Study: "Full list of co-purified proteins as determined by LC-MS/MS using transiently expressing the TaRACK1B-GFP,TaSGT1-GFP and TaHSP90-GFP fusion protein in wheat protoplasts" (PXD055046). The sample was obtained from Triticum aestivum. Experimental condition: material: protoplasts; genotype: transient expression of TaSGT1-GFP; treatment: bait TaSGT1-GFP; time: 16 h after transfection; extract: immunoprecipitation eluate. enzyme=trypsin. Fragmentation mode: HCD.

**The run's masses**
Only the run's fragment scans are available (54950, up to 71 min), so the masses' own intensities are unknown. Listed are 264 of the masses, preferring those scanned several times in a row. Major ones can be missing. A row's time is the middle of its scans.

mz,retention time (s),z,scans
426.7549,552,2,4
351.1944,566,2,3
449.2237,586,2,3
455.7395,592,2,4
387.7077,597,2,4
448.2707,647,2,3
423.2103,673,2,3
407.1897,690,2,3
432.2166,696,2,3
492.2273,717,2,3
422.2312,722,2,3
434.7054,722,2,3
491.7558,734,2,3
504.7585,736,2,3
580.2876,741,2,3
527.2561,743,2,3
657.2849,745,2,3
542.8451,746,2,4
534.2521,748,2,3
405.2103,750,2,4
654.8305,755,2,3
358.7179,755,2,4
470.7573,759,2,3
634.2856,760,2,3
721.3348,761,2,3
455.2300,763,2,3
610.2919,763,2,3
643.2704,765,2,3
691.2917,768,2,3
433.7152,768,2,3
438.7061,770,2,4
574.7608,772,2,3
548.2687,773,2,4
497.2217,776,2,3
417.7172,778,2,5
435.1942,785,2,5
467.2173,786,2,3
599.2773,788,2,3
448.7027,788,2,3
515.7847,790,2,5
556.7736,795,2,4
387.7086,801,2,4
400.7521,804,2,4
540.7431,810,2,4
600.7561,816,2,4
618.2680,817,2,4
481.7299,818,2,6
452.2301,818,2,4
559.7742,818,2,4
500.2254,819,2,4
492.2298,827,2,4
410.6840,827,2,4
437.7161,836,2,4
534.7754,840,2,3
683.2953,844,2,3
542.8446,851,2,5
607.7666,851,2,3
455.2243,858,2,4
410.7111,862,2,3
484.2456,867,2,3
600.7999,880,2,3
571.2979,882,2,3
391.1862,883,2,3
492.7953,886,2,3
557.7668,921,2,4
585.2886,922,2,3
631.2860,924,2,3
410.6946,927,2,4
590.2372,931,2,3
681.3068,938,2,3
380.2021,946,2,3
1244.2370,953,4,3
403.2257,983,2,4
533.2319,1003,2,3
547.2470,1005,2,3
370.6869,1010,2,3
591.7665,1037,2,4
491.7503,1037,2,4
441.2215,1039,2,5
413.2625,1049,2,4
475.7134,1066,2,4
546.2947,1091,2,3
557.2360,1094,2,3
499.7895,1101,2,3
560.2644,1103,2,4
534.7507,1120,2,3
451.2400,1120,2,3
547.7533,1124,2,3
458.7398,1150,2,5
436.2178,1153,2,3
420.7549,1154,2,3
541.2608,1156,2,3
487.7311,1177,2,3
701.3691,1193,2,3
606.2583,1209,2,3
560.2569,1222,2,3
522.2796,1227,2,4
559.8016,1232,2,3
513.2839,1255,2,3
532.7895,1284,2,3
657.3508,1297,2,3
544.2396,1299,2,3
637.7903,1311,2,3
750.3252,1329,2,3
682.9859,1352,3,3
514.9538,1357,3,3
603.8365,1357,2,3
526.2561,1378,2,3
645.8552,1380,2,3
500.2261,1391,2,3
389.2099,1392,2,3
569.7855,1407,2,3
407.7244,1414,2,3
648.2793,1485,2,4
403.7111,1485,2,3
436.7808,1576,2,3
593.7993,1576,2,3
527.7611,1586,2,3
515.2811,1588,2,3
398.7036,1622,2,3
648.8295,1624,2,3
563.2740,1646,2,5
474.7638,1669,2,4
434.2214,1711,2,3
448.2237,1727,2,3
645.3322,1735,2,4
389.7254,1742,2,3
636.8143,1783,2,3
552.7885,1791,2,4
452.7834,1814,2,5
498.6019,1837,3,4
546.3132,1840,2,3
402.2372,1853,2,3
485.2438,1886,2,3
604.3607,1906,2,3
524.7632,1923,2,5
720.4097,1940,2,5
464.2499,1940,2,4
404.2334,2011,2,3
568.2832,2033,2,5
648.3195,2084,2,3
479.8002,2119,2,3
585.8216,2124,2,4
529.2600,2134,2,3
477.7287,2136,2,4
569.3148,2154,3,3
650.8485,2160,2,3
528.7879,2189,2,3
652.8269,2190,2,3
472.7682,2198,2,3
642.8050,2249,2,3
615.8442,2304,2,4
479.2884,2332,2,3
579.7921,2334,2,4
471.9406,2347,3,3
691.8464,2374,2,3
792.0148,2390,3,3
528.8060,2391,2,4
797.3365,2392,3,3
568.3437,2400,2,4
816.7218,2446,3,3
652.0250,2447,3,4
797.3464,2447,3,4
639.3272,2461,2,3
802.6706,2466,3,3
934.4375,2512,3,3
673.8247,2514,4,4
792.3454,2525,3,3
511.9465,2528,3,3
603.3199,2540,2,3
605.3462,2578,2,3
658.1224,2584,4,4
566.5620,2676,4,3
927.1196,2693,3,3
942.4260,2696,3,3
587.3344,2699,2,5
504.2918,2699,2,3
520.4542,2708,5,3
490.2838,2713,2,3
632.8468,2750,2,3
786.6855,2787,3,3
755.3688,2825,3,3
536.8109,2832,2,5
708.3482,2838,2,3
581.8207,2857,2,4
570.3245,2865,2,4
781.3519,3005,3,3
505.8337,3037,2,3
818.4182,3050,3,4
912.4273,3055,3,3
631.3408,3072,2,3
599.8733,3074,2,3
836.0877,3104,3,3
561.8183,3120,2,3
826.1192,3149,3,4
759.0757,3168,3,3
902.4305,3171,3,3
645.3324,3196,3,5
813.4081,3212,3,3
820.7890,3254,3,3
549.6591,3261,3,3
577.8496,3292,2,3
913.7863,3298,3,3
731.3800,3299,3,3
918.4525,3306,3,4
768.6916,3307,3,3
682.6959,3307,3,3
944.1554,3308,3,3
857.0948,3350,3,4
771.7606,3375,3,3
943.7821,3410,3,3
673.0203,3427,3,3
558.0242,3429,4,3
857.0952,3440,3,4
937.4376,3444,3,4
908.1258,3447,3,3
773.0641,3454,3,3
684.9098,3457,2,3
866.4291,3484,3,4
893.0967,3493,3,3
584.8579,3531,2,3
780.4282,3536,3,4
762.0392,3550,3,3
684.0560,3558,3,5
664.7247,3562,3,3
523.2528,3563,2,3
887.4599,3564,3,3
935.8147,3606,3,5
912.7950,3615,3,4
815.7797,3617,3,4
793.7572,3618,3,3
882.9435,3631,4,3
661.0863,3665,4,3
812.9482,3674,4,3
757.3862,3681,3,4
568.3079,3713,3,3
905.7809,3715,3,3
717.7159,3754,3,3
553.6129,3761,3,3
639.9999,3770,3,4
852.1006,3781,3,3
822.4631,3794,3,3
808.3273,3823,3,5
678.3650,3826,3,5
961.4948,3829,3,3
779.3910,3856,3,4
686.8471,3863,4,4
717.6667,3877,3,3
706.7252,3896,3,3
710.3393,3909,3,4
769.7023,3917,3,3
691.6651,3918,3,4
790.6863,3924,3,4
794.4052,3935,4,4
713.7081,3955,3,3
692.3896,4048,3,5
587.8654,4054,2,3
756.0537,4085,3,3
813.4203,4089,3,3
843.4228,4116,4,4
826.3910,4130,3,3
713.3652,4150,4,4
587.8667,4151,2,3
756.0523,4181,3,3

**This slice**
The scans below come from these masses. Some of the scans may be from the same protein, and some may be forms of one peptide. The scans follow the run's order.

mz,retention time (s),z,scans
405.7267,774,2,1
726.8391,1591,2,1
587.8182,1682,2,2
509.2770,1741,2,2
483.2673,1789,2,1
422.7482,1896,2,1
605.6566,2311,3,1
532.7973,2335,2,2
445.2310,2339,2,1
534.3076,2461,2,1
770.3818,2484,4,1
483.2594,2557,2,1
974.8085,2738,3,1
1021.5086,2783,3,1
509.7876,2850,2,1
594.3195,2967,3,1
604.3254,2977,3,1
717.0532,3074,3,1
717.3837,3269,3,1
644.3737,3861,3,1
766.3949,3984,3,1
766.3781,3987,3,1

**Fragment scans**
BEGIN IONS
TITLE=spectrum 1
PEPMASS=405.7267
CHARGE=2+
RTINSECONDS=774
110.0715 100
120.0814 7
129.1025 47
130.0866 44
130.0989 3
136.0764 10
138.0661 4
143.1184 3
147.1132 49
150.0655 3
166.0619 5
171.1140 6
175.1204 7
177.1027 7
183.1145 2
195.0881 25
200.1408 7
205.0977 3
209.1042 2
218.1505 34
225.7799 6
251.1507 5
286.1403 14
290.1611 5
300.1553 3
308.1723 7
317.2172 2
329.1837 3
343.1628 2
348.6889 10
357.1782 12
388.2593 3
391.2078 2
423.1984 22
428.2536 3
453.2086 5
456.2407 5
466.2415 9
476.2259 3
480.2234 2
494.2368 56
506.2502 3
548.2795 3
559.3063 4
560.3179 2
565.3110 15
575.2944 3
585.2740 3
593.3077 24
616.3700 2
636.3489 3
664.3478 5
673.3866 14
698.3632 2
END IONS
Top hit: HGLDAVAK
How sure: very high
Source protein: Large ribosomal subunit protein bL28c (CFC21_009665, A0A9R1IU45)
Matched peaks: 110.0715: immonium H, 129.1025: y1-18, 130.0866: y1-17, 143.1184: internal-GL-28, 147.1132: y1, 171.1140: internal-GL, 195.0881: b2, 200.1408: y2-18, 218.1505: y2, 286.1403: internal-GLD, 290.1611: b3-18, 300.1553: internal-LDA, 308.1723: b3, 317.2172: y3, 357.1782: internal-GLDA, 388.2593: y4, 423.1984: b4, 466.2415: a5, 476.2259: b5-18, 494.2368: b5, 565.3110: a6, 575.2944: b6-18, 593.3077: b6, 616.3700: y6, 636.3489: a7, 664.3478: b7, 673.3866: y7

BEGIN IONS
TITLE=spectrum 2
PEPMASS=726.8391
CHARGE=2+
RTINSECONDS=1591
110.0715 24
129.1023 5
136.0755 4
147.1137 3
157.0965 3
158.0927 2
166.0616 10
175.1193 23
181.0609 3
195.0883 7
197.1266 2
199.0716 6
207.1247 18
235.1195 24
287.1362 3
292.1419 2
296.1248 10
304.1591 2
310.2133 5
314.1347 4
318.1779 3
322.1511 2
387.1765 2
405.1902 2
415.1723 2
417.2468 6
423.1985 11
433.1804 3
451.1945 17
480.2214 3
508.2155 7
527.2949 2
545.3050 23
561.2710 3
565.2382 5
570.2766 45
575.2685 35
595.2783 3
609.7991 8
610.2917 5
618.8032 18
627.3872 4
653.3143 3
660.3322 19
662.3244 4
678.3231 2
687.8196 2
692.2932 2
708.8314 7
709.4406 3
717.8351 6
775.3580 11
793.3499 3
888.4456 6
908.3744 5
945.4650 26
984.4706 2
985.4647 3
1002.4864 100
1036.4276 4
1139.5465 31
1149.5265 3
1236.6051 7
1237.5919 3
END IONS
Top hit: [Acetyl]-SSPHGGLDDQIER
How sure: very high
Source protein: Serine/threonine-protein phosphatase (CFC21_030313, A0A9R1ETY4)
Matched peaks: 110.0715: immonium H, 158.0927: y1-17, 175.1193: y1, 195.0883: internal-HG, 199.0716: b2-18, 207.1247: internal-PH-28, 235.1195: internal-PH, 287.1362: y2-17, 292.1419: internal-PHG, 296.1248: b3-18, 304.1591: y2, 314.1347: b3, 322.1511: internal-SPH, 417.2468: y3, 423.1985: a4, 433.1804: b4-18, 451.1945: b4, 480.2214: a5, 508.2155: b5, 527.2949: y4-18, 545.3050: y4, 561.2710: y10-18(2+), 565.2382: b6, 570.2766: y10(2+), 575.2685: b11(2+), 609.7991: y11-18(2+), 610.2917: y11-17(2+), 618.8032: y11(2+), 653.3143: y12-18(2+), 660.3322: y5, 662.3244: y12(2+), 678.3231: b7, 717.8351: parent-18(2+), 775.3580: y6, 793.3499: b8, 888.4456: y7, 908.3744: b9, 945.4650: y8, 984.4706: y9-18, 985.4647: y9-17, 1002.4864: y9, 1036.4276: b10, 1139.5465: y10, 1149.5265: b11, 1236.6051: y11

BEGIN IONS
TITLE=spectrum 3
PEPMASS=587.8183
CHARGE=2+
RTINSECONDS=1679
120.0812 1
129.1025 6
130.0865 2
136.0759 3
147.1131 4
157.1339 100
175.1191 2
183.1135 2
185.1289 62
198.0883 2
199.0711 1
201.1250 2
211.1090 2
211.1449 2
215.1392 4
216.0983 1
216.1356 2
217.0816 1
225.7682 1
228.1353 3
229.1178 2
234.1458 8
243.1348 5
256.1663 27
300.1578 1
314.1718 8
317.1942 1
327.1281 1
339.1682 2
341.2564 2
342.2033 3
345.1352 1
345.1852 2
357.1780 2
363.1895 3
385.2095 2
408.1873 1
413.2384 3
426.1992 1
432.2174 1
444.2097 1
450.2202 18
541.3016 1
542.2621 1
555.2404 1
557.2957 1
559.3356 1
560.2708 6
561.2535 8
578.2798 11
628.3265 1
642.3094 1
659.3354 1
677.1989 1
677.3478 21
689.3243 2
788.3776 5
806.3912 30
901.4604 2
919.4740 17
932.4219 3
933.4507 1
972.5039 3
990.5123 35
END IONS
Top hit: AIALEVQSESK
How sure: very high
Source protein: Coatomer subunit beta' (LOC123127274, A0A3B6NPF2)
Matched peaks: 129.1025: y1-18, 130.0865: y1-17, 147.1131: y1, 157.1339: a2, 185.1289: b2, 198.0883: internal-QS-18, 199.0711: internal-SE-18, 201.1250: internal-EV-28, 211.1090: internal-EV-18, 215.1392: internal-LE-28, 216.0983: internal-QS, 216.1356: y2-18, 217.0816: internal-SE, 228.1353: internal-VQ, 229.1178: internal-EV, 234.1458: y2, 243.1348: internal-LE, 256.1663: b3, 314.1718: internal-ALE, 339.1682: internal-EVQ-18, 342.2033: internal-LEV, 357.1780: internal-EVQ, 363.1895: y3, 413.2384: internal-ALEV, 444.2097: internal-EVQS, 450.2202: y4, 560.2708: y5-18, 561.2535: y5-17, 578.2798: y5, 659.3354: y6-18, 677.3478: y6, 788.3776: y7-18, 806.3912: y7, 901.4604: y8-18, 919.4740: y8, 972.5039: y9-18, 990.5123: y9

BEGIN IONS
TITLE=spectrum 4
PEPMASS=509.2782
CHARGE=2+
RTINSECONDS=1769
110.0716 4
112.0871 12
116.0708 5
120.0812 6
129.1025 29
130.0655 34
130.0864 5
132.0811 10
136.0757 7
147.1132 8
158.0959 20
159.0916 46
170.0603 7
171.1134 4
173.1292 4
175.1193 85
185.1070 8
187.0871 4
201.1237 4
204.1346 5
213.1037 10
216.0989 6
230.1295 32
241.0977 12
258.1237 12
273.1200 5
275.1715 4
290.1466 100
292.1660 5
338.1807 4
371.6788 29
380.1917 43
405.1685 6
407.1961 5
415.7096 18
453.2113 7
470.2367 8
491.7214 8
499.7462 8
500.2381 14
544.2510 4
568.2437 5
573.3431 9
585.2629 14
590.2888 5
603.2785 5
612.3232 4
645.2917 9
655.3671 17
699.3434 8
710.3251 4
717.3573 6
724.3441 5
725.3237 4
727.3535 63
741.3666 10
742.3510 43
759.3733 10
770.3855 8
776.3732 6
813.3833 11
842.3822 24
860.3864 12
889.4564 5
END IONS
Top hit: KLWWEAGK
How sure: high
Source protein: Large ribosomal subunit protein bL28c (CFC21_009665, A0A9R1IU45)
Matched peaks: 129.1025: y1-18, 130.0864: y1-17, 147.1132: y1, 159.0916: immonium W, 204.1346: y2, 275.1715: y3, 590.2888: y5, 776.3732: y6, 889.4564: y7

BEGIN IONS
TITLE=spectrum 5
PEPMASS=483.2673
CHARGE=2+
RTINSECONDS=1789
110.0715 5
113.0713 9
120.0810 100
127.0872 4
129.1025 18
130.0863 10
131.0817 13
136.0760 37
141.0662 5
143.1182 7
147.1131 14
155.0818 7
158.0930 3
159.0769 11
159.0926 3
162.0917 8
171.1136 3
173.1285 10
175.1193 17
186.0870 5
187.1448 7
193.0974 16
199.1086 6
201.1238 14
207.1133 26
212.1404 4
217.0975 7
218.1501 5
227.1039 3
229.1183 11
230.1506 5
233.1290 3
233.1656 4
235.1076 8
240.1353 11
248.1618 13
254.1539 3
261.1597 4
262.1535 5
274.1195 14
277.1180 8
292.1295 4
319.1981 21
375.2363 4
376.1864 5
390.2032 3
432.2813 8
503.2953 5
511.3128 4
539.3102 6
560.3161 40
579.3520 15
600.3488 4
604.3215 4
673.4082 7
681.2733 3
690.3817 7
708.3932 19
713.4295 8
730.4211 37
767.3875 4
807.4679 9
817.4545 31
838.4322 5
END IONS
Top hit: GTVEFIATK
How sure: very high
Source protein: Protein transport protein Sec24-like CEF (A0A3B6KEQ3)
Matched peaks: 120.0810: immonium F, 129.1025: y1-18, 130.0863: y1-17, 131.0817: a2, 141.0662: b2-18, 147.1131: y1, 159.0769: b2, 230.1506: a3, 240.1353: b3-18, 248.1618: y2, 319.1981: y3, 376.1864: internal-VEF, 390.2032: internal-EFI, 432.2813: y4, 579.3520: y5, 690.3817: y6-18, 708.3932: y6, 807.4679: y7

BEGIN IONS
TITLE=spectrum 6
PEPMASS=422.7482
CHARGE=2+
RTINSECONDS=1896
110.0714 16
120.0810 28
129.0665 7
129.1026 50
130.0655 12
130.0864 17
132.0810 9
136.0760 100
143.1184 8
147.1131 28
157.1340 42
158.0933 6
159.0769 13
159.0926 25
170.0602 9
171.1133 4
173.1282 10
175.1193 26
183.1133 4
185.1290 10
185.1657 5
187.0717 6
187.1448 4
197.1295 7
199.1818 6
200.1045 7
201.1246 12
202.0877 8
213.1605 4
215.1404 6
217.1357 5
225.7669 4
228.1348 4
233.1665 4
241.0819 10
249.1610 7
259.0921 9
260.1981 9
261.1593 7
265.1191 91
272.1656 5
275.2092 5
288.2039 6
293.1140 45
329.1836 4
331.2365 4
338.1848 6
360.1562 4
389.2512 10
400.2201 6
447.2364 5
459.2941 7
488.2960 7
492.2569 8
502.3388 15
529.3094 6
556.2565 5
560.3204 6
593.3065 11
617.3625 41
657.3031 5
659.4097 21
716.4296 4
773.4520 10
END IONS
Top hit: AGVDLNKK
How sure: very high
Source protein: a variant or close relative of Large ribosomal subunit protein bL28c (CFC21_009665, A0A9R1IU45)
Matched peaks: 129.0665: b2, 129.1026: y1-18, 130.0864: y1-17, 147.1131: y1, 228.1348: b3, 275.2092: y2, 389.2512: y3, 502.3388: y4, 617.3625: y5, 716.4296: y6, 773.4520: y7

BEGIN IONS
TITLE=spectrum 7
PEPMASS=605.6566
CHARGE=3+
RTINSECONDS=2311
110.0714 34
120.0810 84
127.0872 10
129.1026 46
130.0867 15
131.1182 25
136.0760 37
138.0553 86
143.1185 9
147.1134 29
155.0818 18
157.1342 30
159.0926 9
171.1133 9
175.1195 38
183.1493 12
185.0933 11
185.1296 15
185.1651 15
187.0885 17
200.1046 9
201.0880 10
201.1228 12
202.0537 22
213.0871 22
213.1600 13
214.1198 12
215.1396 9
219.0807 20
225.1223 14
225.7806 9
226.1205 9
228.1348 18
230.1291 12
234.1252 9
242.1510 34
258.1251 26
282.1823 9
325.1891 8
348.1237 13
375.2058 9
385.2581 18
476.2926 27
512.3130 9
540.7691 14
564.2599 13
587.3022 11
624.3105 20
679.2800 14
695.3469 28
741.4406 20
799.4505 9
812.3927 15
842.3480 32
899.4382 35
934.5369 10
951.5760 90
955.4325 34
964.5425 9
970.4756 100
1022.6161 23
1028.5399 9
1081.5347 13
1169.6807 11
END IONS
Top hit: AM[Oxidation]EALNFAPLNNKPIR
How sure: very high
Source protein: Polyadenylate-binding protein (CFC21_024390, A0A9R1JA22)
Matched peaks: 120.0810: immonium F, 155.0818: b2-64, 175.1195: y1, 219.0807: b2, 282.1823: internal-APL, 325.1891: internal-PLN, 348.1237: b3, 375.2058: internal-LNF, 385.2581: y3, 476.2926: y8(2+), 741.4406: y6, 951.5760: y8, 1022.6161: y9, 1169.6807: y10

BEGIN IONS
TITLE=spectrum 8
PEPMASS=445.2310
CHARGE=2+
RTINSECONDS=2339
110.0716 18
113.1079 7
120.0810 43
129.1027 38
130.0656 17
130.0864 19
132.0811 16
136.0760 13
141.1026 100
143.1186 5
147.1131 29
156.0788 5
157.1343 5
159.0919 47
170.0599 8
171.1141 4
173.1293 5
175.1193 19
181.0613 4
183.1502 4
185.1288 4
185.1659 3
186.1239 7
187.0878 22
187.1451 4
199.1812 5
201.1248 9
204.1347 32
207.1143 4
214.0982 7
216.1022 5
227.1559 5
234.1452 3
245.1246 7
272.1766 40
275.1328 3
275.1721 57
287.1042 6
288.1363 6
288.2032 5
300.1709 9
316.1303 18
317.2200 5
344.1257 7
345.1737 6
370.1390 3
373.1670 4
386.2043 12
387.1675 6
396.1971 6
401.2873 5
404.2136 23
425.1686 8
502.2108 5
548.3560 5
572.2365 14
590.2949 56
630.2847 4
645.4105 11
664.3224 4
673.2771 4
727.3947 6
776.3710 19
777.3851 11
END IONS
Top hit: IWWEAGK
How sure: moderate
Competing matches: LWWEAGK (very low)
The sequence fits with Ile and with Leu.
Source protein: Large ribosomal subunit protein bL28c (CFC21_009665, A0A9R1IU45)
Matched peaks, assuming the first: 129.1027: y1-18, 130.0864: y1-17, 147.1131: y1, 159.0919: immonium W, 186.1239: y2-18, 204.1347: y2, 272.1766: a2, 275.1721: y3, 300.1709: b2, 386.2043: y4-18, 387.1675: internal-WEA, 404.2136: y4, 502.2108: internal-WWE, 590.2949: y5, 776.3710: y6

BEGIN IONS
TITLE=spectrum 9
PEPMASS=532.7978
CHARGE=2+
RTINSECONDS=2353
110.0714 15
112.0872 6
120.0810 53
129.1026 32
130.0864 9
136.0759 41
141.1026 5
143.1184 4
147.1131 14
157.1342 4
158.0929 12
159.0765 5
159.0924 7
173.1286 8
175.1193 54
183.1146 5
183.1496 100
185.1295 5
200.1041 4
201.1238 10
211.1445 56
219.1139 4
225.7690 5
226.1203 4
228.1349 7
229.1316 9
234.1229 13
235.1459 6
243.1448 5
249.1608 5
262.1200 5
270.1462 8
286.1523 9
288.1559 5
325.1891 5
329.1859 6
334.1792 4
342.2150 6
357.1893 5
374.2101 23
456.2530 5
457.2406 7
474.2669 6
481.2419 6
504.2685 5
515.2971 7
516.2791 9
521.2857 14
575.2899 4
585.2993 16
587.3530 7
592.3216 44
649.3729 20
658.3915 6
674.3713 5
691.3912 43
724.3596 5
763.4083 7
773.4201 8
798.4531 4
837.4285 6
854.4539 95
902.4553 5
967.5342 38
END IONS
Top hit: PLYVAFAQR
How sure: very high
Source protein: Polyadenylate-binding protein (CFC21_024390, A0A9R1JA22)
Matched peaks: 112.0872: immonium R-17, 120.0810: immonium F, 136.0759: immonium Y, 158.0929: y1-17, 175.1193: y1, 183.1496: a2, 200.1041: internal-AQ, 211.1445: b2, 219.1139: internal-AF, 286.1523: y2-17, 334.1792: internal-YVA, 357.1893: y3-17, 374.2101: b3, 481.2419: internal-YVAF, 521.2857: y4, 575.2899: y5-17, 592.3216: y5, 674.3713: y6-17, 837.4285: y7-17, 854.4539: y7, 967.5342: y8

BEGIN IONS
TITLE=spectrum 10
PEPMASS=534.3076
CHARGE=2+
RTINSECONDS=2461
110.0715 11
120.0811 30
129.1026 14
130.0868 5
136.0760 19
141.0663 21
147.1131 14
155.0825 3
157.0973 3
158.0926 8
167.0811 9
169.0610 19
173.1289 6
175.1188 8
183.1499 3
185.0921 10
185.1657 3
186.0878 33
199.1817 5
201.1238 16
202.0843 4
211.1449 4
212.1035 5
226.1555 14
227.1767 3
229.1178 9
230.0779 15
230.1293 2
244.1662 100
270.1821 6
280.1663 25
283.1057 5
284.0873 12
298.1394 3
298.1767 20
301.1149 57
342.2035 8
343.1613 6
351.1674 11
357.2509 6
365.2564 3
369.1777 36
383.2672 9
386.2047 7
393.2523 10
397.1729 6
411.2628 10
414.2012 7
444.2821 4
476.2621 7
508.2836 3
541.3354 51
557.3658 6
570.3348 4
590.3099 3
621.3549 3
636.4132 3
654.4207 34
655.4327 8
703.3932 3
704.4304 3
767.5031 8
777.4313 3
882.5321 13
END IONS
Top hit: ANDILPSIPK
How sure: very high
Source protein: Coatomer subunit beta' (LOC123127274, A0A3B6NPF2)
Matched peaks: 129.1026: y1-18, 130.0868: y1-17, 147.1131: y1, 157.0973: internal-PS-28, 158.0926: a2, 167.0811: internal-PS-18, 169.0610: b2-17, 173.1289: internal-SI-28, 183.1499: internal-LP-28, 185.0921: internal-PS, 186.0878: b2, 199.1817: internal-IL-28, 201.1238: internal-SI, 202.0843: internal-ND-28, 211.1449: internal-LP, 226.1555: y2-18, 227.1767: internal-IL, 229.1178: internal-DI, 230.0779: internal-ND, 244.1662: y2, 280.1663: internal-LPS-18, 283.1057: b3-18, 284.0873: b3-17, 298.1767: internal-LPS, 301.1149: b3, 342.2035: internal-DIL, 343.1613: internal-NDI, 357.2509: y3, 386.2047: a4, 397.1729: b4-17, 411.2628: internal-ILPS, 414.2012: b4, 444.2821: y4, 541.3354: y5, 636.4132: y6-18, 654.4207: y6, 767.5031: y7, 882.5321: y8

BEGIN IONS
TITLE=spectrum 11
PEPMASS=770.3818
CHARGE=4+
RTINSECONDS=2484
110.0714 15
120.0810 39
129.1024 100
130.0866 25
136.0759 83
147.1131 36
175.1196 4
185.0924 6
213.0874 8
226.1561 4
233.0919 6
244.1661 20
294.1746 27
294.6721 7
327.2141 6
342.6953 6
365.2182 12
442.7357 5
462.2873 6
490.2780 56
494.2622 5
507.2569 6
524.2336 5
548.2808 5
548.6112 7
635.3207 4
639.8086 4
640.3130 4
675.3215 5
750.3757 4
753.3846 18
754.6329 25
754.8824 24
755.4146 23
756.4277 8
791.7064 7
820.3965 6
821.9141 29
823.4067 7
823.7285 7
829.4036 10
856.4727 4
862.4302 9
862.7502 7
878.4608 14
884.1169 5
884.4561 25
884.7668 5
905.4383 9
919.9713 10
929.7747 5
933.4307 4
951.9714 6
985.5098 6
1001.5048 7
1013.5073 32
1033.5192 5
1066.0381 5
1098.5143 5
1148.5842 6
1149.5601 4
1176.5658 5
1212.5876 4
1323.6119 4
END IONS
Top hit: RGIYPPAEEYM[Oxidation]IHSERPNESLVEAFK
How sure: very high
Source protein: Coatomer subunit beta' (LOC123127274, A0A3B6NPF2)
Matched peaks: 110.0714: immonium H, 120.0810: immonium F, 129.1024: y1-18, 130.0866: y1-17, 136.0759: immonium Y, 147.1131: y1, 327.2141: b3, 342.6953: b6(2+), 365.2182: y3, 442.7357: b8(2+), 490.2780: b4, 494.2622: y4, 507.2569: b9(2+), 524.2336: internal-PPAEE, 548.2808: y14(3+), 548.6112: y14(3+) iso1, 753.3846: y13(2+), 755.4146: b7, 791.7064: b20(3+), 821.9141: y14(2+), 829.4036: b21(3+), 856.4727: a8, 862.4302: b22(3+), 878.4608: y15(2+), 884.4561: b8, 905.4383: b23(3+), 919.9713: y16-64(2+), 951.9714: y16(2+), 985.5098: a9, 1001.5048: y17-64(2+), 1013.5073: b9, 1033.5192: y17(2+), 1176.5658: b10, 1323.6119: b11

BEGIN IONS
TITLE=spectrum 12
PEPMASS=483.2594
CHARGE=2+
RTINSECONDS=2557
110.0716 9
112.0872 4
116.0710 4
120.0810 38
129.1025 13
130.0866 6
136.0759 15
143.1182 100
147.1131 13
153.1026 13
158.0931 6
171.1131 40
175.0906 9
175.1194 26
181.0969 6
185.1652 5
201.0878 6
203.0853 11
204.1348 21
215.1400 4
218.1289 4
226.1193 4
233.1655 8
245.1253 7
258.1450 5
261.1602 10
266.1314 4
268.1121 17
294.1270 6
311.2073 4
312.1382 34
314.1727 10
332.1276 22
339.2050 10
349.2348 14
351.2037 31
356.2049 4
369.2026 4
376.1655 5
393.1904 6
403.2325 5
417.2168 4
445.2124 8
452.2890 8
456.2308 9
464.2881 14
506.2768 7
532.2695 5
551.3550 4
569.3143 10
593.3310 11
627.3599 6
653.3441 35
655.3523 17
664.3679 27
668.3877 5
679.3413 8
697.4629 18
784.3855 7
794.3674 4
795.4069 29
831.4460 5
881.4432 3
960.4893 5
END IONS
Top hit: AVMAELFGK
How sure: very high
Source protein: Pyruvate dehydrogenase E1 component subunit alpha (LOC123186940, A0A3B6AQG1)
Matched peaks: 120.0810: immonium F, 129.1025: y1-18, 130.0866: y1-17, 143.1182: a2, 147.1131: y1, 153.1026: b2-18, 171.1131: b2, 175.0906: internal-MA-28, 201.0878: internal-AE, 203.0853: internal-MA, 204.1348: y2, 233.1655: internal-LF-28, 261.1602: internal-LF, 314.1727: internal-AEL, 332.1276: internal-MAE, 351.2037: y3, 445.2124: internal-MAEL, 464.2881: y4, 593.3310: y5, 664.3679: y6, 795.4069: y7
Looks chimeric with: MSAVVEYVLSGHR (3+, m/z 483.25): 175.1194: y1, 369.2026: y3, 456.2308: y4, 569.3143: y5, 668.3877: y6, 831.4460: y7, 960.4893: y8

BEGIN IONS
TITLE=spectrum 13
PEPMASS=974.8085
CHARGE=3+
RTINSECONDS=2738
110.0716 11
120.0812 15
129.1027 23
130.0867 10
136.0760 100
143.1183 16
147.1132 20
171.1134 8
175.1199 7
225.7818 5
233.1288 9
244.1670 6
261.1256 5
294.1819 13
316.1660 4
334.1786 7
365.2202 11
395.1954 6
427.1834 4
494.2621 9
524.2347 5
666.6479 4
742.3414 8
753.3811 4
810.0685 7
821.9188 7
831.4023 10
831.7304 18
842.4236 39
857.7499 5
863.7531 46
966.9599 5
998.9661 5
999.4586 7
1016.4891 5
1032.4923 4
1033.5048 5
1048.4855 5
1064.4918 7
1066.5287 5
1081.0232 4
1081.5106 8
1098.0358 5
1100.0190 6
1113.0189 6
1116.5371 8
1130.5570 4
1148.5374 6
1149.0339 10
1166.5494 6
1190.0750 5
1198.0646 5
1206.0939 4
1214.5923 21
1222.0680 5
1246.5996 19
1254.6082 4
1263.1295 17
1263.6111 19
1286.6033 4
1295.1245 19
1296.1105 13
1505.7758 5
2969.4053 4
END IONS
Relative to scan 11, this peptide measures about 156.09 Da lighter. Shared peaks include scan 11's y1, y3, y4, y13(2+), y14(2+) and y17(2+). Moved by the same mass: that scan's b3 to 171.1134 (b2 here), b4 to 334.1786 (b3 here).
Top hit: GIYPPAEEYM[Oxidation]IHSERPNESLVEAFK
How sure: very high
Source protein: Coatomer subunit beta' (LOC123127274, A0A3B6NPF2)
Matched peaks: 110.0716: immonium H, 120.0812: immonium F, 129.1027: y1-18, 130.0867: y1-17, 136.0760: immonium Y, 143.1183: a2, 147.1132: y1, 171.1134: b2, 233.1288: internal-YP-28, 261.1256: internal-YP, 294.1819: y2, 316.1660: b3-18, 334.1786: b3, 365.2202: y3, 395.1954: internal-PPAE, 427.1834: internal-PAEE, 494.2621: y4, 524.2347: internal-PPAEE, 753.3811: y13(2+), 821.9188: y14(2+), 863.7531: y22(3+), 1033.5048: y17(2+), 1098.0358: y18(2+), 1198.0646: y20(2+), 1206.0939: b21-18(2+), 1214.5923: y21-64(2+), 1246.5996: y21(2+), 1263.1295: y22-64(2+), 1286.6033: y22-17(2+), 1295.1245: y22(2+), 1505.7758: y13

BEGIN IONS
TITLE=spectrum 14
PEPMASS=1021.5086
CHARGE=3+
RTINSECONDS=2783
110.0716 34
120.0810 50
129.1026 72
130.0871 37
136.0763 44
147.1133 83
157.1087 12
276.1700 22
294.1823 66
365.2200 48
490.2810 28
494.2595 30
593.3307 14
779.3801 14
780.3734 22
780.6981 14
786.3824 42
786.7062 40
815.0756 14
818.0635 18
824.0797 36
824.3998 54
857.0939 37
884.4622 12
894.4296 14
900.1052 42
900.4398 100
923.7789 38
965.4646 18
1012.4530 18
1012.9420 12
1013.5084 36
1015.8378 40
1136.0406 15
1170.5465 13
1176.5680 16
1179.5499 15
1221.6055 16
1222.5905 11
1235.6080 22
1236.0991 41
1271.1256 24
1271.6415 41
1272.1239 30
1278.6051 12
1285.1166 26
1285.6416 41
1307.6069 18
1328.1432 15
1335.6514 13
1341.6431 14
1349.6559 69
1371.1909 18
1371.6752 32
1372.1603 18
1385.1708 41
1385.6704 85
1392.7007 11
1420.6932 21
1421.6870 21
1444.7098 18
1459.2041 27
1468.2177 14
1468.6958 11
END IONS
Compared with scan 11, this peptide measures about 15.99 Da lighter. Recurring here: that scan's b4, b8, b9, b10, y1, y3 and y4. Moved by the same mass: that scan's b11 to 1307.6069.
Top hit: RGIYPPAEEYMIHSERPNESLVEAFK
How sure: very high
Source protein: Coatomer subunit beta' (LOC123127274, A0A3B6NPF2)
Matched peaks: 110.0716: immonium H, 120.0810: immonium F, 129.1026: y1-18, 130.0871: y1-17, 136.0763: immonium Y, 147.1133: y1, 276.1700: y2-18, 294.1823: y2, 365.2200: y3, 490.2810: b4, 494.2595: y4, 593.3307: y5, 779.3801: b13(2+), 884.4622: b8, 965.4646: b16(2+), 1013.5084: b9, 1015.8378: parent-17(3+), 1170.5465: b20-17(2+), 1176.5680: b10, 1235.6080: b21(2+), 1236.0991: b21(2+) iso1, 1278.6051: y22-17(2+), 1285.1166: b22(2+), 1307.6069: b11, 1349.6559: b23(2+), 1385.1708: b24(2+), 1385.6704: b24(2+) iso1, 1392.7007: a12, 1420.6932: b12, 1421.6870: b12 iso1, 1444.7098: y25-18(2+)

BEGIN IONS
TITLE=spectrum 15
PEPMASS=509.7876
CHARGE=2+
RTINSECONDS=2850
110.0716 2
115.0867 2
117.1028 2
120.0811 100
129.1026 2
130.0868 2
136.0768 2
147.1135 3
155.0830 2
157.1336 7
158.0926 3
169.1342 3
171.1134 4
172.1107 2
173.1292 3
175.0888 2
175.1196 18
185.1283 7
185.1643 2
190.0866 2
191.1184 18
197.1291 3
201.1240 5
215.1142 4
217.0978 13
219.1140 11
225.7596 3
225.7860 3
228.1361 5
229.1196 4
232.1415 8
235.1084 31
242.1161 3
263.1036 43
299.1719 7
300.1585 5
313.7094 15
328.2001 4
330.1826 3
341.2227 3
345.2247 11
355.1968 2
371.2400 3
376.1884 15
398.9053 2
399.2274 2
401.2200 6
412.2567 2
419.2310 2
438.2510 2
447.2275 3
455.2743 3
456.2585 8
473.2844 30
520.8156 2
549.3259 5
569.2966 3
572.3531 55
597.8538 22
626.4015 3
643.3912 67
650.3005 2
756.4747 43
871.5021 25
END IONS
Top hit: FDLAVQLGR
How sure: very high
Source protein: Coatomer subunit beta' (LOC123127274, A0A3B6NPF2)
Matched peaks: 120.0811: immonium F, 157.1336: internal-LA-28, 158.0926: y1-17, 171.1134: internal-AV, 175.1196: y1, 185.1283: internal-LA, 201.1240: internal-DL-28, 215.1142: y2-17, 228.1361: internal-VQ, 229.1196: internal-DL, 232.1415: y2, 235.1084: a2, 263.1036: b2, 299.1719: internal-AVQ, 300.1585: internal-DLA, 328.2001: y3-17, 345.2247: y3, 376.1884: b3, 399.2274: internal-DLAV, 412.2567: internal-LAVQ, 419.2310: a4, 447.2275: b4, 455.2743: y4-18, 456.2585: y4-17, 473.2844: y4, 572.3531: y5, 643.3912: y6, 756.4747: y7, 871.5021: y8

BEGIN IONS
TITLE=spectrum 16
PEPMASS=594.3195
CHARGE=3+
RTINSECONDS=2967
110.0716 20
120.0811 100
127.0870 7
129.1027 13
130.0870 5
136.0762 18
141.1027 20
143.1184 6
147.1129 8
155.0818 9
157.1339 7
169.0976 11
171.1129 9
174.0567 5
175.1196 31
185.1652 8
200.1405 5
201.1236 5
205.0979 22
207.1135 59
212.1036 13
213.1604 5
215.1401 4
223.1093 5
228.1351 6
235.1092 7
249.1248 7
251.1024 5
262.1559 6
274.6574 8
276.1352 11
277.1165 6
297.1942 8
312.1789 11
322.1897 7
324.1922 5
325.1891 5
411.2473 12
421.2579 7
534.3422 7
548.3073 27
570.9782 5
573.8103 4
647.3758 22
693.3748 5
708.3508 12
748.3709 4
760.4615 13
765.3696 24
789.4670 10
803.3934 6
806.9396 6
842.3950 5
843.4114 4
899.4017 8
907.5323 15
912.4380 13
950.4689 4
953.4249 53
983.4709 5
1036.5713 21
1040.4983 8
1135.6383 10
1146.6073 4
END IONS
Top hit: APGGLSYVEFLVHVHR
How sure: very high
Source protein: Protein transport protein Sec24-like CEF (A0A3B6KEQ3)
Matched peaks: 110.0716: immonium H, 120.0811: immonium F, 127.0870: internal-PG-28, 136.0762: immonium Y, 141.1027: a2, 143.1184: internal-GL-28, 155.0818: internal-PG, 169.0976: b2, 171.1129: internal-GL, 175.1196: y1, 185.1652: internal-LV-28, 201.1236: internal-LS, 212.1036: internal-PGG, 213.1604: internal-LV, 223.1093: internal-SY-28, 228.1351: internal-GGL, 251.1024: internal-SY, 274.6574: y4(2+), 312.1789: y2, 324.1922: y5(2+), 325.1891: internal-PGGL, 411.2473: y3, 548.3073: y4, 647.3758: y5, 693.3748: y11(2+), 760.4615: y6, 806.9396: y14(2+), 907.5323: y7, 1036.5713: y8, 1135.6383: y9

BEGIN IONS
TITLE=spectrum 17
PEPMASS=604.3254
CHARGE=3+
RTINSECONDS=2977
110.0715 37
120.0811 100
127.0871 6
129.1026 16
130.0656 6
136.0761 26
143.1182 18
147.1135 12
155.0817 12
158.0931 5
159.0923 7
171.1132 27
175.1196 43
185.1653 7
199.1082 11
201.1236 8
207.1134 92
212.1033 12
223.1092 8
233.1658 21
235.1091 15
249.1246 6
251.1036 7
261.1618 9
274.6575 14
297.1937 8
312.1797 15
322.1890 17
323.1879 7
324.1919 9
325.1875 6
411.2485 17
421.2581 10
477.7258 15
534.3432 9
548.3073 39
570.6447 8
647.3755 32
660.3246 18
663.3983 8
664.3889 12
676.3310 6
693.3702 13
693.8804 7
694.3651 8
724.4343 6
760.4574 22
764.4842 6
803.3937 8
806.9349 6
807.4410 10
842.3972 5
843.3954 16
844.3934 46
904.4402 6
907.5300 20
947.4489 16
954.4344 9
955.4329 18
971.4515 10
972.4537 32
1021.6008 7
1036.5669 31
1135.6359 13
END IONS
Top hit: TPGGLSYVEFLVHVHR
How sure: very high
Source protein: a variant or close relative of Protein transport protein Sec24-like CEF (A0A3B6KEQ3)
Matched peaks: 110.0715: immonium H, 120.0811: immonium F, 127.0871: internal-PG-28, 136.0761: immonium Y, 155.0817: internal-PG, 158.0931: y1-17, 171.1132: a2, 175.1196: y1, 199.1082: b2, 201.1236: internal-LS, 212.1033: internal-PGG, 223.1092: internal-SY-28, 233.1658: internal-FL-28, 251.1036: internal-SY, 261.1618: internal-FL, 274.6575: y4(2+), 312.1797: y2, 324.1919: y5(2+), 325.1875: internal-PGGL, 411.2485: y3, 548.3073: y4, 570.6447: y15(3+), 647.3755: y5, 676.3310: b7, 693.3702: y11(2+), 760.4574: y6, 806.9349: y14(2+), 807.4410: y14(2+) iso1, 904.4402: b9, 907.5300: y7, 1036.5669: y8, 1135.6359: y9

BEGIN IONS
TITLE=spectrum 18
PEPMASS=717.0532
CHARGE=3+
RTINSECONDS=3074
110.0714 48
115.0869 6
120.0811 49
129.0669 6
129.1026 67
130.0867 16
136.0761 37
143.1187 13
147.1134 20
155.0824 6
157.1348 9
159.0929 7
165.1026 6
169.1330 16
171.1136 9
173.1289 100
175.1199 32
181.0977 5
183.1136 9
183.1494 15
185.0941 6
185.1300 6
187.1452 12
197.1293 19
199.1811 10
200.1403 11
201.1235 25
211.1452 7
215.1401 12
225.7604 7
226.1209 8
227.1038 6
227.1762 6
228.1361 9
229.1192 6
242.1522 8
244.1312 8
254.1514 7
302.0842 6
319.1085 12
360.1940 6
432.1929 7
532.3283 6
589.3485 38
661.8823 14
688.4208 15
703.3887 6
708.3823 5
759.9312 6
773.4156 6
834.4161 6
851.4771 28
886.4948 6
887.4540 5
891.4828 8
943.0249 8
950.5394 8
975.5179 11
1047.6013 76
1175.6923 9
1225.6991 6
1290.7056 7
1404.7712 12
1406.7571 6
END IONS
Top hit: SLNGM[Oxidation]LINDKPVYVGPFLR
How sure: very high
Source protein: Polyadenylate-binding protein (CFC21_024390, A0A9R1JA22)
Matched peaks: 120.0811: immonium F, 136.0761: immonium Y, 155.0824: internal-GP, 169.1330: internal-PV-28, 173.1289: a2, 175.1199: y1, 183.1136: b2-18, 197.1293: internal-PV, 199.1811: internal-LI-28, 200.1403: internal-LN-28, 201.1235: b2, 227.1762: internal-LI, 228.1361: internal-LN, 244.1312: internal-DK, 254.1514: internal-VGP, 319.1085: internal-NGM[Oxidation], 360.1940: internal-PVY, 432.1929: internal-LNGM[Oxidation], 532.3283: y4, 589.3485: y5, 688.4208: y6, 851.4771: y7, 950.5394: y8, 1047.6013: y9, 1175.6923: y10, 1290.7056: y11, 1404.7712: y12

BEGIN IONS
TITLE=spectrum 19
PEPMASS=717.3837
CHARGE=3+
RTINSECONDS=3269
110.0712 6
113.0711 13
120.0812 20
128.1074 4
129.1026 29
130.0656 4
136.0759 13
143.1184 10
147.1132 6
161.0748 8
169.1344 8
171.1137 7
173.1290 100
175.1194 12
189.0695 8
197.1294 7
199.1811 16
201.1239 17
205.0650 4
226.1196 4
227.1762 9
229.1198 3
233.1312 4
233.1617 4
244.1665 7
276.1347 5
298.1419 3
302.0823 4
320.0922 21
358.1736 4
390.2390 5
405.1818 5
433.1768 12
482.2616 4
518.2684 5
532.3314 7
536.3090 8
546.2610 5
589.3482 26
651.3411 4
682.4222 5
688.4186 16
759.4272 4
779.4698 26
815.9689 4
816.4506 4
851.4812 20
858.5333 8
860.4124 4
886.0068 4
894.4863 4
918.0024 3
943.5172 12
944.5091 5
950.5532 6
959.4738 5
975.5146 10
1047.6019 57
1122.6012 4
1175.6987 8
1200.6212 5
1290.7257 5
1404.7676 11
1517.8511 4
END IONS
Compared with scan 18, the neutral mass is about 0.99 Da heavier. Recurring here: scan 18's y5, y6, y7, y8, y9, y10, y11 and y12.
Top hit: SLN[Deamidated]GM[Oxidation]LINDKPVYVGPFLR
How sure: very high
Source protein: Polyadenylate-binding protein (CFC21_024390, A0A9R1JA22)
Matched peaks: 120.0812: immonium F, 136.0759: immonium Y, 169.1344: internal-PV-28, 173.1290: a2, 175.1194: y1, 197.1294: internal-PV, 199.1811: internal-LI-28, 201.1239: b2, 205.0650: internal-GM[Oxidation], 227.1762: internal-LI, 229.1198: internal-LN[Deamidated], 298.1419: b3-18, 320.0922: internal-N[Deamidated]GM[Oxidation], 358.1736: internal-NDK, 433.1768: internal-LN[Deamidated]GM[Oxidation], 532.3314: y4, 589.3482: y5, 688.4186: y6, 759.4272: y13(2+), 815.9689: y14(2+), 851.4812: y7, 886.0068: y16-64(2+), 918.0024: y16(2+), 943.5172: y17-64(2+), 950.5532: y8, 975.5146: y17(2+), 1047.6019: y9, 1175.6987: y10, 1290.7257: y11, 1404.7676: y12, 1517.8511: y13

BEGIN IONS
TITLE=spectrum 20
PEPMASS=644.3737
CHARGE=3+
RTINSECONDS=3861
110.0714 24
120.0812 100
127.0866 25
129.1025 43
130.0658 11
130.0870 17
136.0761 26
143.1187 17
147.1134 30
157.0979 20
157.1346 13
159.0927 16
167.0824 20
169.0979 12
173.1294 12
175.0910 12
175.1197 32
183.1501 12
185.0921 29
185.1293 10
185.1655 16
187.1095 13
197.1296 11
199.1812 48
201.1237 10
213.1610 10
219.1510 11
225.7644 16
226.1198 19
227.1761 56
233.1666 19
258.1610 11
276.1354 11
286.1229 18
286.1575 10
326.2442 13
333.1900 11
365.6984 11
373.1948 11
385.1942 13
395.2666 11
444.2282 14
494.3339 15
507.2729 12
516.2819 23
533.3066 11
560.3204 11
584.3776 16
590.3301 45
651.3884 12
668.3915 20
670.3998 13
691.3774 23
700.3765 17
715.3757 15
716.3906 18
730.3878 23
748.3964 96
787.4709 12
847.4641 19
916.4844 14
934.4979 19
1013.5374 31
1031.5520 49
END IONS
Top hit: LLVFQSVLPSVGTGSLSAR
How sure: high
Source protein: Protein transport protein Sec24-like CEF (A0A3B6KEQ3)
Matched peaks: 120.0812: immonium F, 129.1025: internal-VG-28, 157.0979: internal-VG, 167.0824: internal-PS-18, 169.0979: internal-SV-18, 173.1294: internal-SL-28, 175.1197: y1, 185.0921: internal-PS, 185.1655: internal-LV-28, 187.1095: internal-SV, 199.1812: a2, 201.1237: internal-SL, 213.1610: internal-LV, 227.1761: b2, 276.1354: internal-FQ, 326.2442: b3, 333.1900: y3, 365.6984: y8-18(2+), 507.2729: y11-18(2+), 516.2819: y11(2+), 533.3066: y5, 590.3301: y6, 670.3998: b6-18, 691.3774: y7, 730.3878: y8-18, 748.3964: y8, 787.4709: b7, 847.4641: y9, 916.4844: y10-18, 934.4979: y10, 1013.5374: y11-18, 1031.5520: y11

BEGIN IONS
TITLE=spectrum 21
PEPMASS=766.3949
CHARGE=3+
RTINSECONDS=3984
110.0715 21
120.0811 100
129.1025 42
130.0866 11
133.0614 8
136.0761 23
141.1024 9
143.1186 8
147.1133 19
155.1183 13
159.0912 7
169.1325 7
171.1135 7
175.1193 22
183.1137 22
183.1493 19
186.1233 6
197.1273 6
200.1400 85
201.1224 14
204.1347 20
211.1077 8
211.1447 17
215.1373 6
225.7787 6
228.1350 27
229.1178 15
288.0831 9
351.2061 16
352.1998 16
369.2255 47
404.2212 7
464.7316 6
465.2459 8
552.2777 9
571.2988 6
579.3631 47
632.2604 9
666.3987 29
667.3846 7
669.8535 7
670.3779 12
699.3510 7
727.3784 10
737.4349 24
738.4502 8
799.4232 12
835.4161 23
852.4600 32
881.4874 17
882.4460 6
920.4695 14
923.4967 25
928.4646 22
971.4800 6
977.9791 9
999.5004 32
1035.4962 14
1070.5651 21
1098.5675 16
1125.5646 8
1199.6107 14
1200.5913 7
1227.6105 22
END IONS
Top hit: KIDDVVEEAVEFADASPLPPR
How sure: very high
Source protein: Pyruvate dehydrogenase E1 component subunit alpha (LOC123186940, A0A3B6AQG1)
Matched peaks: 120.0811: immonium F, 143.1186: internal-AV-28, 171.1135: internal-AV, 175.1193: y1, 183.1493: internal-PL-28, 201.1224: internal-ID-28, 211.1447: internal-PL, 229.1178: internal-ID, 352.1998: y3-17, 369.2255: y3, 464.7316: b8(2+), 579.3631: y5, 666.3987: y6, 670.3779: b6, 737.4349: y7, 799.4232: b7, 852.4600: y8, 923.4967: y9, 928.4646: b8, 999.5004: b9, 1070.5651: y10, 1098.5675: b10, 1199.6107: y11, 1227.6105: b11
Looks chimeric with: NLDDGITDDQLRELFSNFGK (3+, m/z 766.38): 147.1133: y1, 204.1347: y2, 228.1350: b2, 351.2061: y3, 465.2459: y4, 552.2777: y5, 699.3510: y6

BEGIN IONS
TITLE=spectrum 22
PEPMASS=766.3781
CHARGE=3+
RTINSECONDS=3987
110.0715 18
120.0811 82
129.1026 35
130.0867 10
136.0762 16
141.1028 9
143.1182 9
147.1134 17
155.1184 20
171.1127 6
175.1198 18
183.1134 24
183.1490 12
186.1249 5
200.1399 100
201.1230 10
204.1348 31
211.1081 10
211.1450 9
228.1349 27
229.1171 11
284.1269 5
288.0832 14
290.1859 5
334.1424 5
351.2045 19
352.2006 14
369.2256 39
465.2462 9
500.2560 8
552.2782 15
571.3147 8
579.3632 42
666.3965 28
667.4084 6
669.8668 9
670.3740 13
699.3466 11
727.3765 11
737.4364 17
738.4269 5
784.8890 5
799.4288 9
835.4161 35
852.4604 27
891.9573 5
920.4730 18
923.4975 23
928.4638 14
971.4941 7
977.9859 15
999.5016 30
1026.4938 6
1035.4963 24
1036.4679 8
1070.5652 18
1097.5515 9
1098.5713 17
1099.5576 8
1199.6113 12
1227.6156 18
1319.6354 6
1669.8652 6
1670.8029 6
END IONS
Top hit: NLDDGITDDQLRELFSNFGK
How sure: high
Source protein: Polyadenylate-binding protein (CFC21_024390, A0A9R1JA22)
Matched peaks: 120.0811: immonium F, 129.1026: y1-18, 130.0867: y1-17, 143.1182: internal-GI-28, 147.1134: y1, 171.1127: internal-GI, 186.1249: y2-18, 200.1399: a2, 201.1230: internal-LD-28, 204.1348: y2, 211.1081: b2-17, 228.1349: b2, 229.1171: internal-LD, 288.0832: internal-DDG, 351.2045: y3, 465.2462: y4, 552.2782: y5, 669.8668: y11(2+), 670.3740: y11(2+) iso1, 699.3466: y6, 727.3765: y12(2+), 784.8890: y13(2+), 835.4161: y14(2+), 891.9573: y15(2+), 920.4730: y16(2+), 977.9859: y17(2+), 1026.4938: y18-18(2+), 1035.4963: y18(2+)
Looks chimeric with: KIDDVVEEAVEFADASPLPPR (3+, m/z 766.39): 175.1198: y1, 369.2256: y3, 571.3147: b5, 579.3632: y5, 666.3965: y6, 737.4364: y7, 852.4604: y8, 923.4975: y9, 928.4638: b8, 999.5016: b9, 1070.5652: y10, 1098.5713: b10, 1199.6113: y11, 1227.6156: b11

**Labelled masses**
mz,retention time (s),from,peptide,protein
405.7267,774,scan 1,HGLDAVAK,Large ribosomal subunit protein bL28c (A0A9R1IU45)
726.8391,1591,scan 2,[Acetyl]-SSPHGGLDDQIER,Serine/threonine-protein phosphatase (A0A9R1ETY4)
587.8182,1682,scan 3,AIALEVQSESK,Coatomer subunit beta' (A0A3B6NPF2)
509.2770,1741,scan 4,KLWWEAGK,Large ribosomal subunit protein bL28c (A0A9R1IU45)
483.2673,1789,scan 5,GTVEFIATK,Protein transport protein Sec24-like CEF (A0A3B6KEQ3)
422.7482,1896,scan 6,AGVDLNKK,a variant or close relative of Large ribosomal subunit protein bL28c (A0A9R1IU45)
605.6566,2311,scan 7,AM[Oxidation]EALNFAPLNNKPIR,Polyadenylate-binding protein (A0A9R1JA22)
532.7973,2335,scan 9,PLYVAFAQR,Polyadenylate-binding protein (A0A9R1JA22)
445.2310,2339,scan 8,IWWEAGK (I or L uncertain),Large ribosomal subunit protein bL28c (A0A9R1IU45)
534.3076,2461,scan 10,ANDILPSIPK,Coatomer subunit beta' (A0A3B6NPF2)
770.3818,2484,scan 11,RGIYPPAEEYM[Oxidation]IHSERPNESLVEAFK,Coatomer subunit beta' (A0A3B6NPF2)
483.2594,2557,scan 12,AVMAELFGK,Pyruvate dehydrogenase E1 component subunit alpha (A0A3B6AQG1)
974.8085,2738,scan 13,GIYPPAEEYM[Oxidation]IHSERPNESLVEAFK,Coatomer subunit beta' (A0A3B6NPF2)
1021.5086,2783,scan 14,RGIYPPAEEYMIHSERPNESLVEAFK,Coatomer subunit beta' (A0A3B6NPF2)
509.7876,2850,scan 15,FDLAVQLGR,Coatomer subunit beta' (A0A3B6NPF2)
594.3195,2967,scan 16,APGGLSYVEFLVHVHR,Protein transport protein Sec24-like CEF (A0A3B6KEQ3)
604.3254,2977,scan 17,TPGGLSYVEFLVHVHR,a variant or close relative of Protein transport protein Sec24-like CEF (A0A3B6KEQ3)
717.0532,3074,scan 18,SLNGM[Oxidation]LINDKPVYVGPFLR,Polyadenylate-binding protein (A0A9R1JA22)
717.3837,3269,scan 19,SLN[Deamidated]GM[Oxidation]LINDKPVYVGPFLR,Polyadenylate-binding protein (A0A9R1JA22)
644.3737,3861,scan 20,LLVFQSVLPSVGTGSLSAR,Protein transport protein Sec24-like CEF (A0A3B6KEQ3)
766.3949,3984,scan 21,KIDDVVEEAVEFADASPLPPR,Pyruvate dehydrogenase E1 component subunit alpha (A0A3B6AQG1)
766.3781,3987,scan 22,NLDDGITDDQLRELFSNFGK,Polyadenylate-binding protein (A0A9R1JA22)

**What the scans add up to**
- Scans 1, 4, 6 and 8: 4 peptides of Large ribosomal subunit protein bL28c (CFC21_009665, A0A9R1IU45) or of its close relatives.
- Scans 3, 10, 11, 13, 14 and 15: 5 peptides of Coatomer subunit beta' (LOC123127274, A0A3B6NPF2). These scans cover residues 641-650, 680-688, 694-704 and 850-875 of its 951 residues.
- Scans 5, 16, 17 and 20: 4 peptides of Protein transport protein Sec24-like CEF (A0A3B6KEQ3) or of its close relatives.
- Scans 7, 9, 18, 19 and 22: 4 peptides of Polyadenylate-binding protein (CFC21_024390, A0A9R1JA22). These scans cover residues 98-113, 188-206, 329-348 and 392-400 of its 665 residues.
- Scans 12 and 21: 2 peptides of Pyruvate dehydrogenase E1 component subunit alpha (LOC123186940, A0A3B6AQG1). These scans cover residues 146-154 and 365-385 of its 421 residues.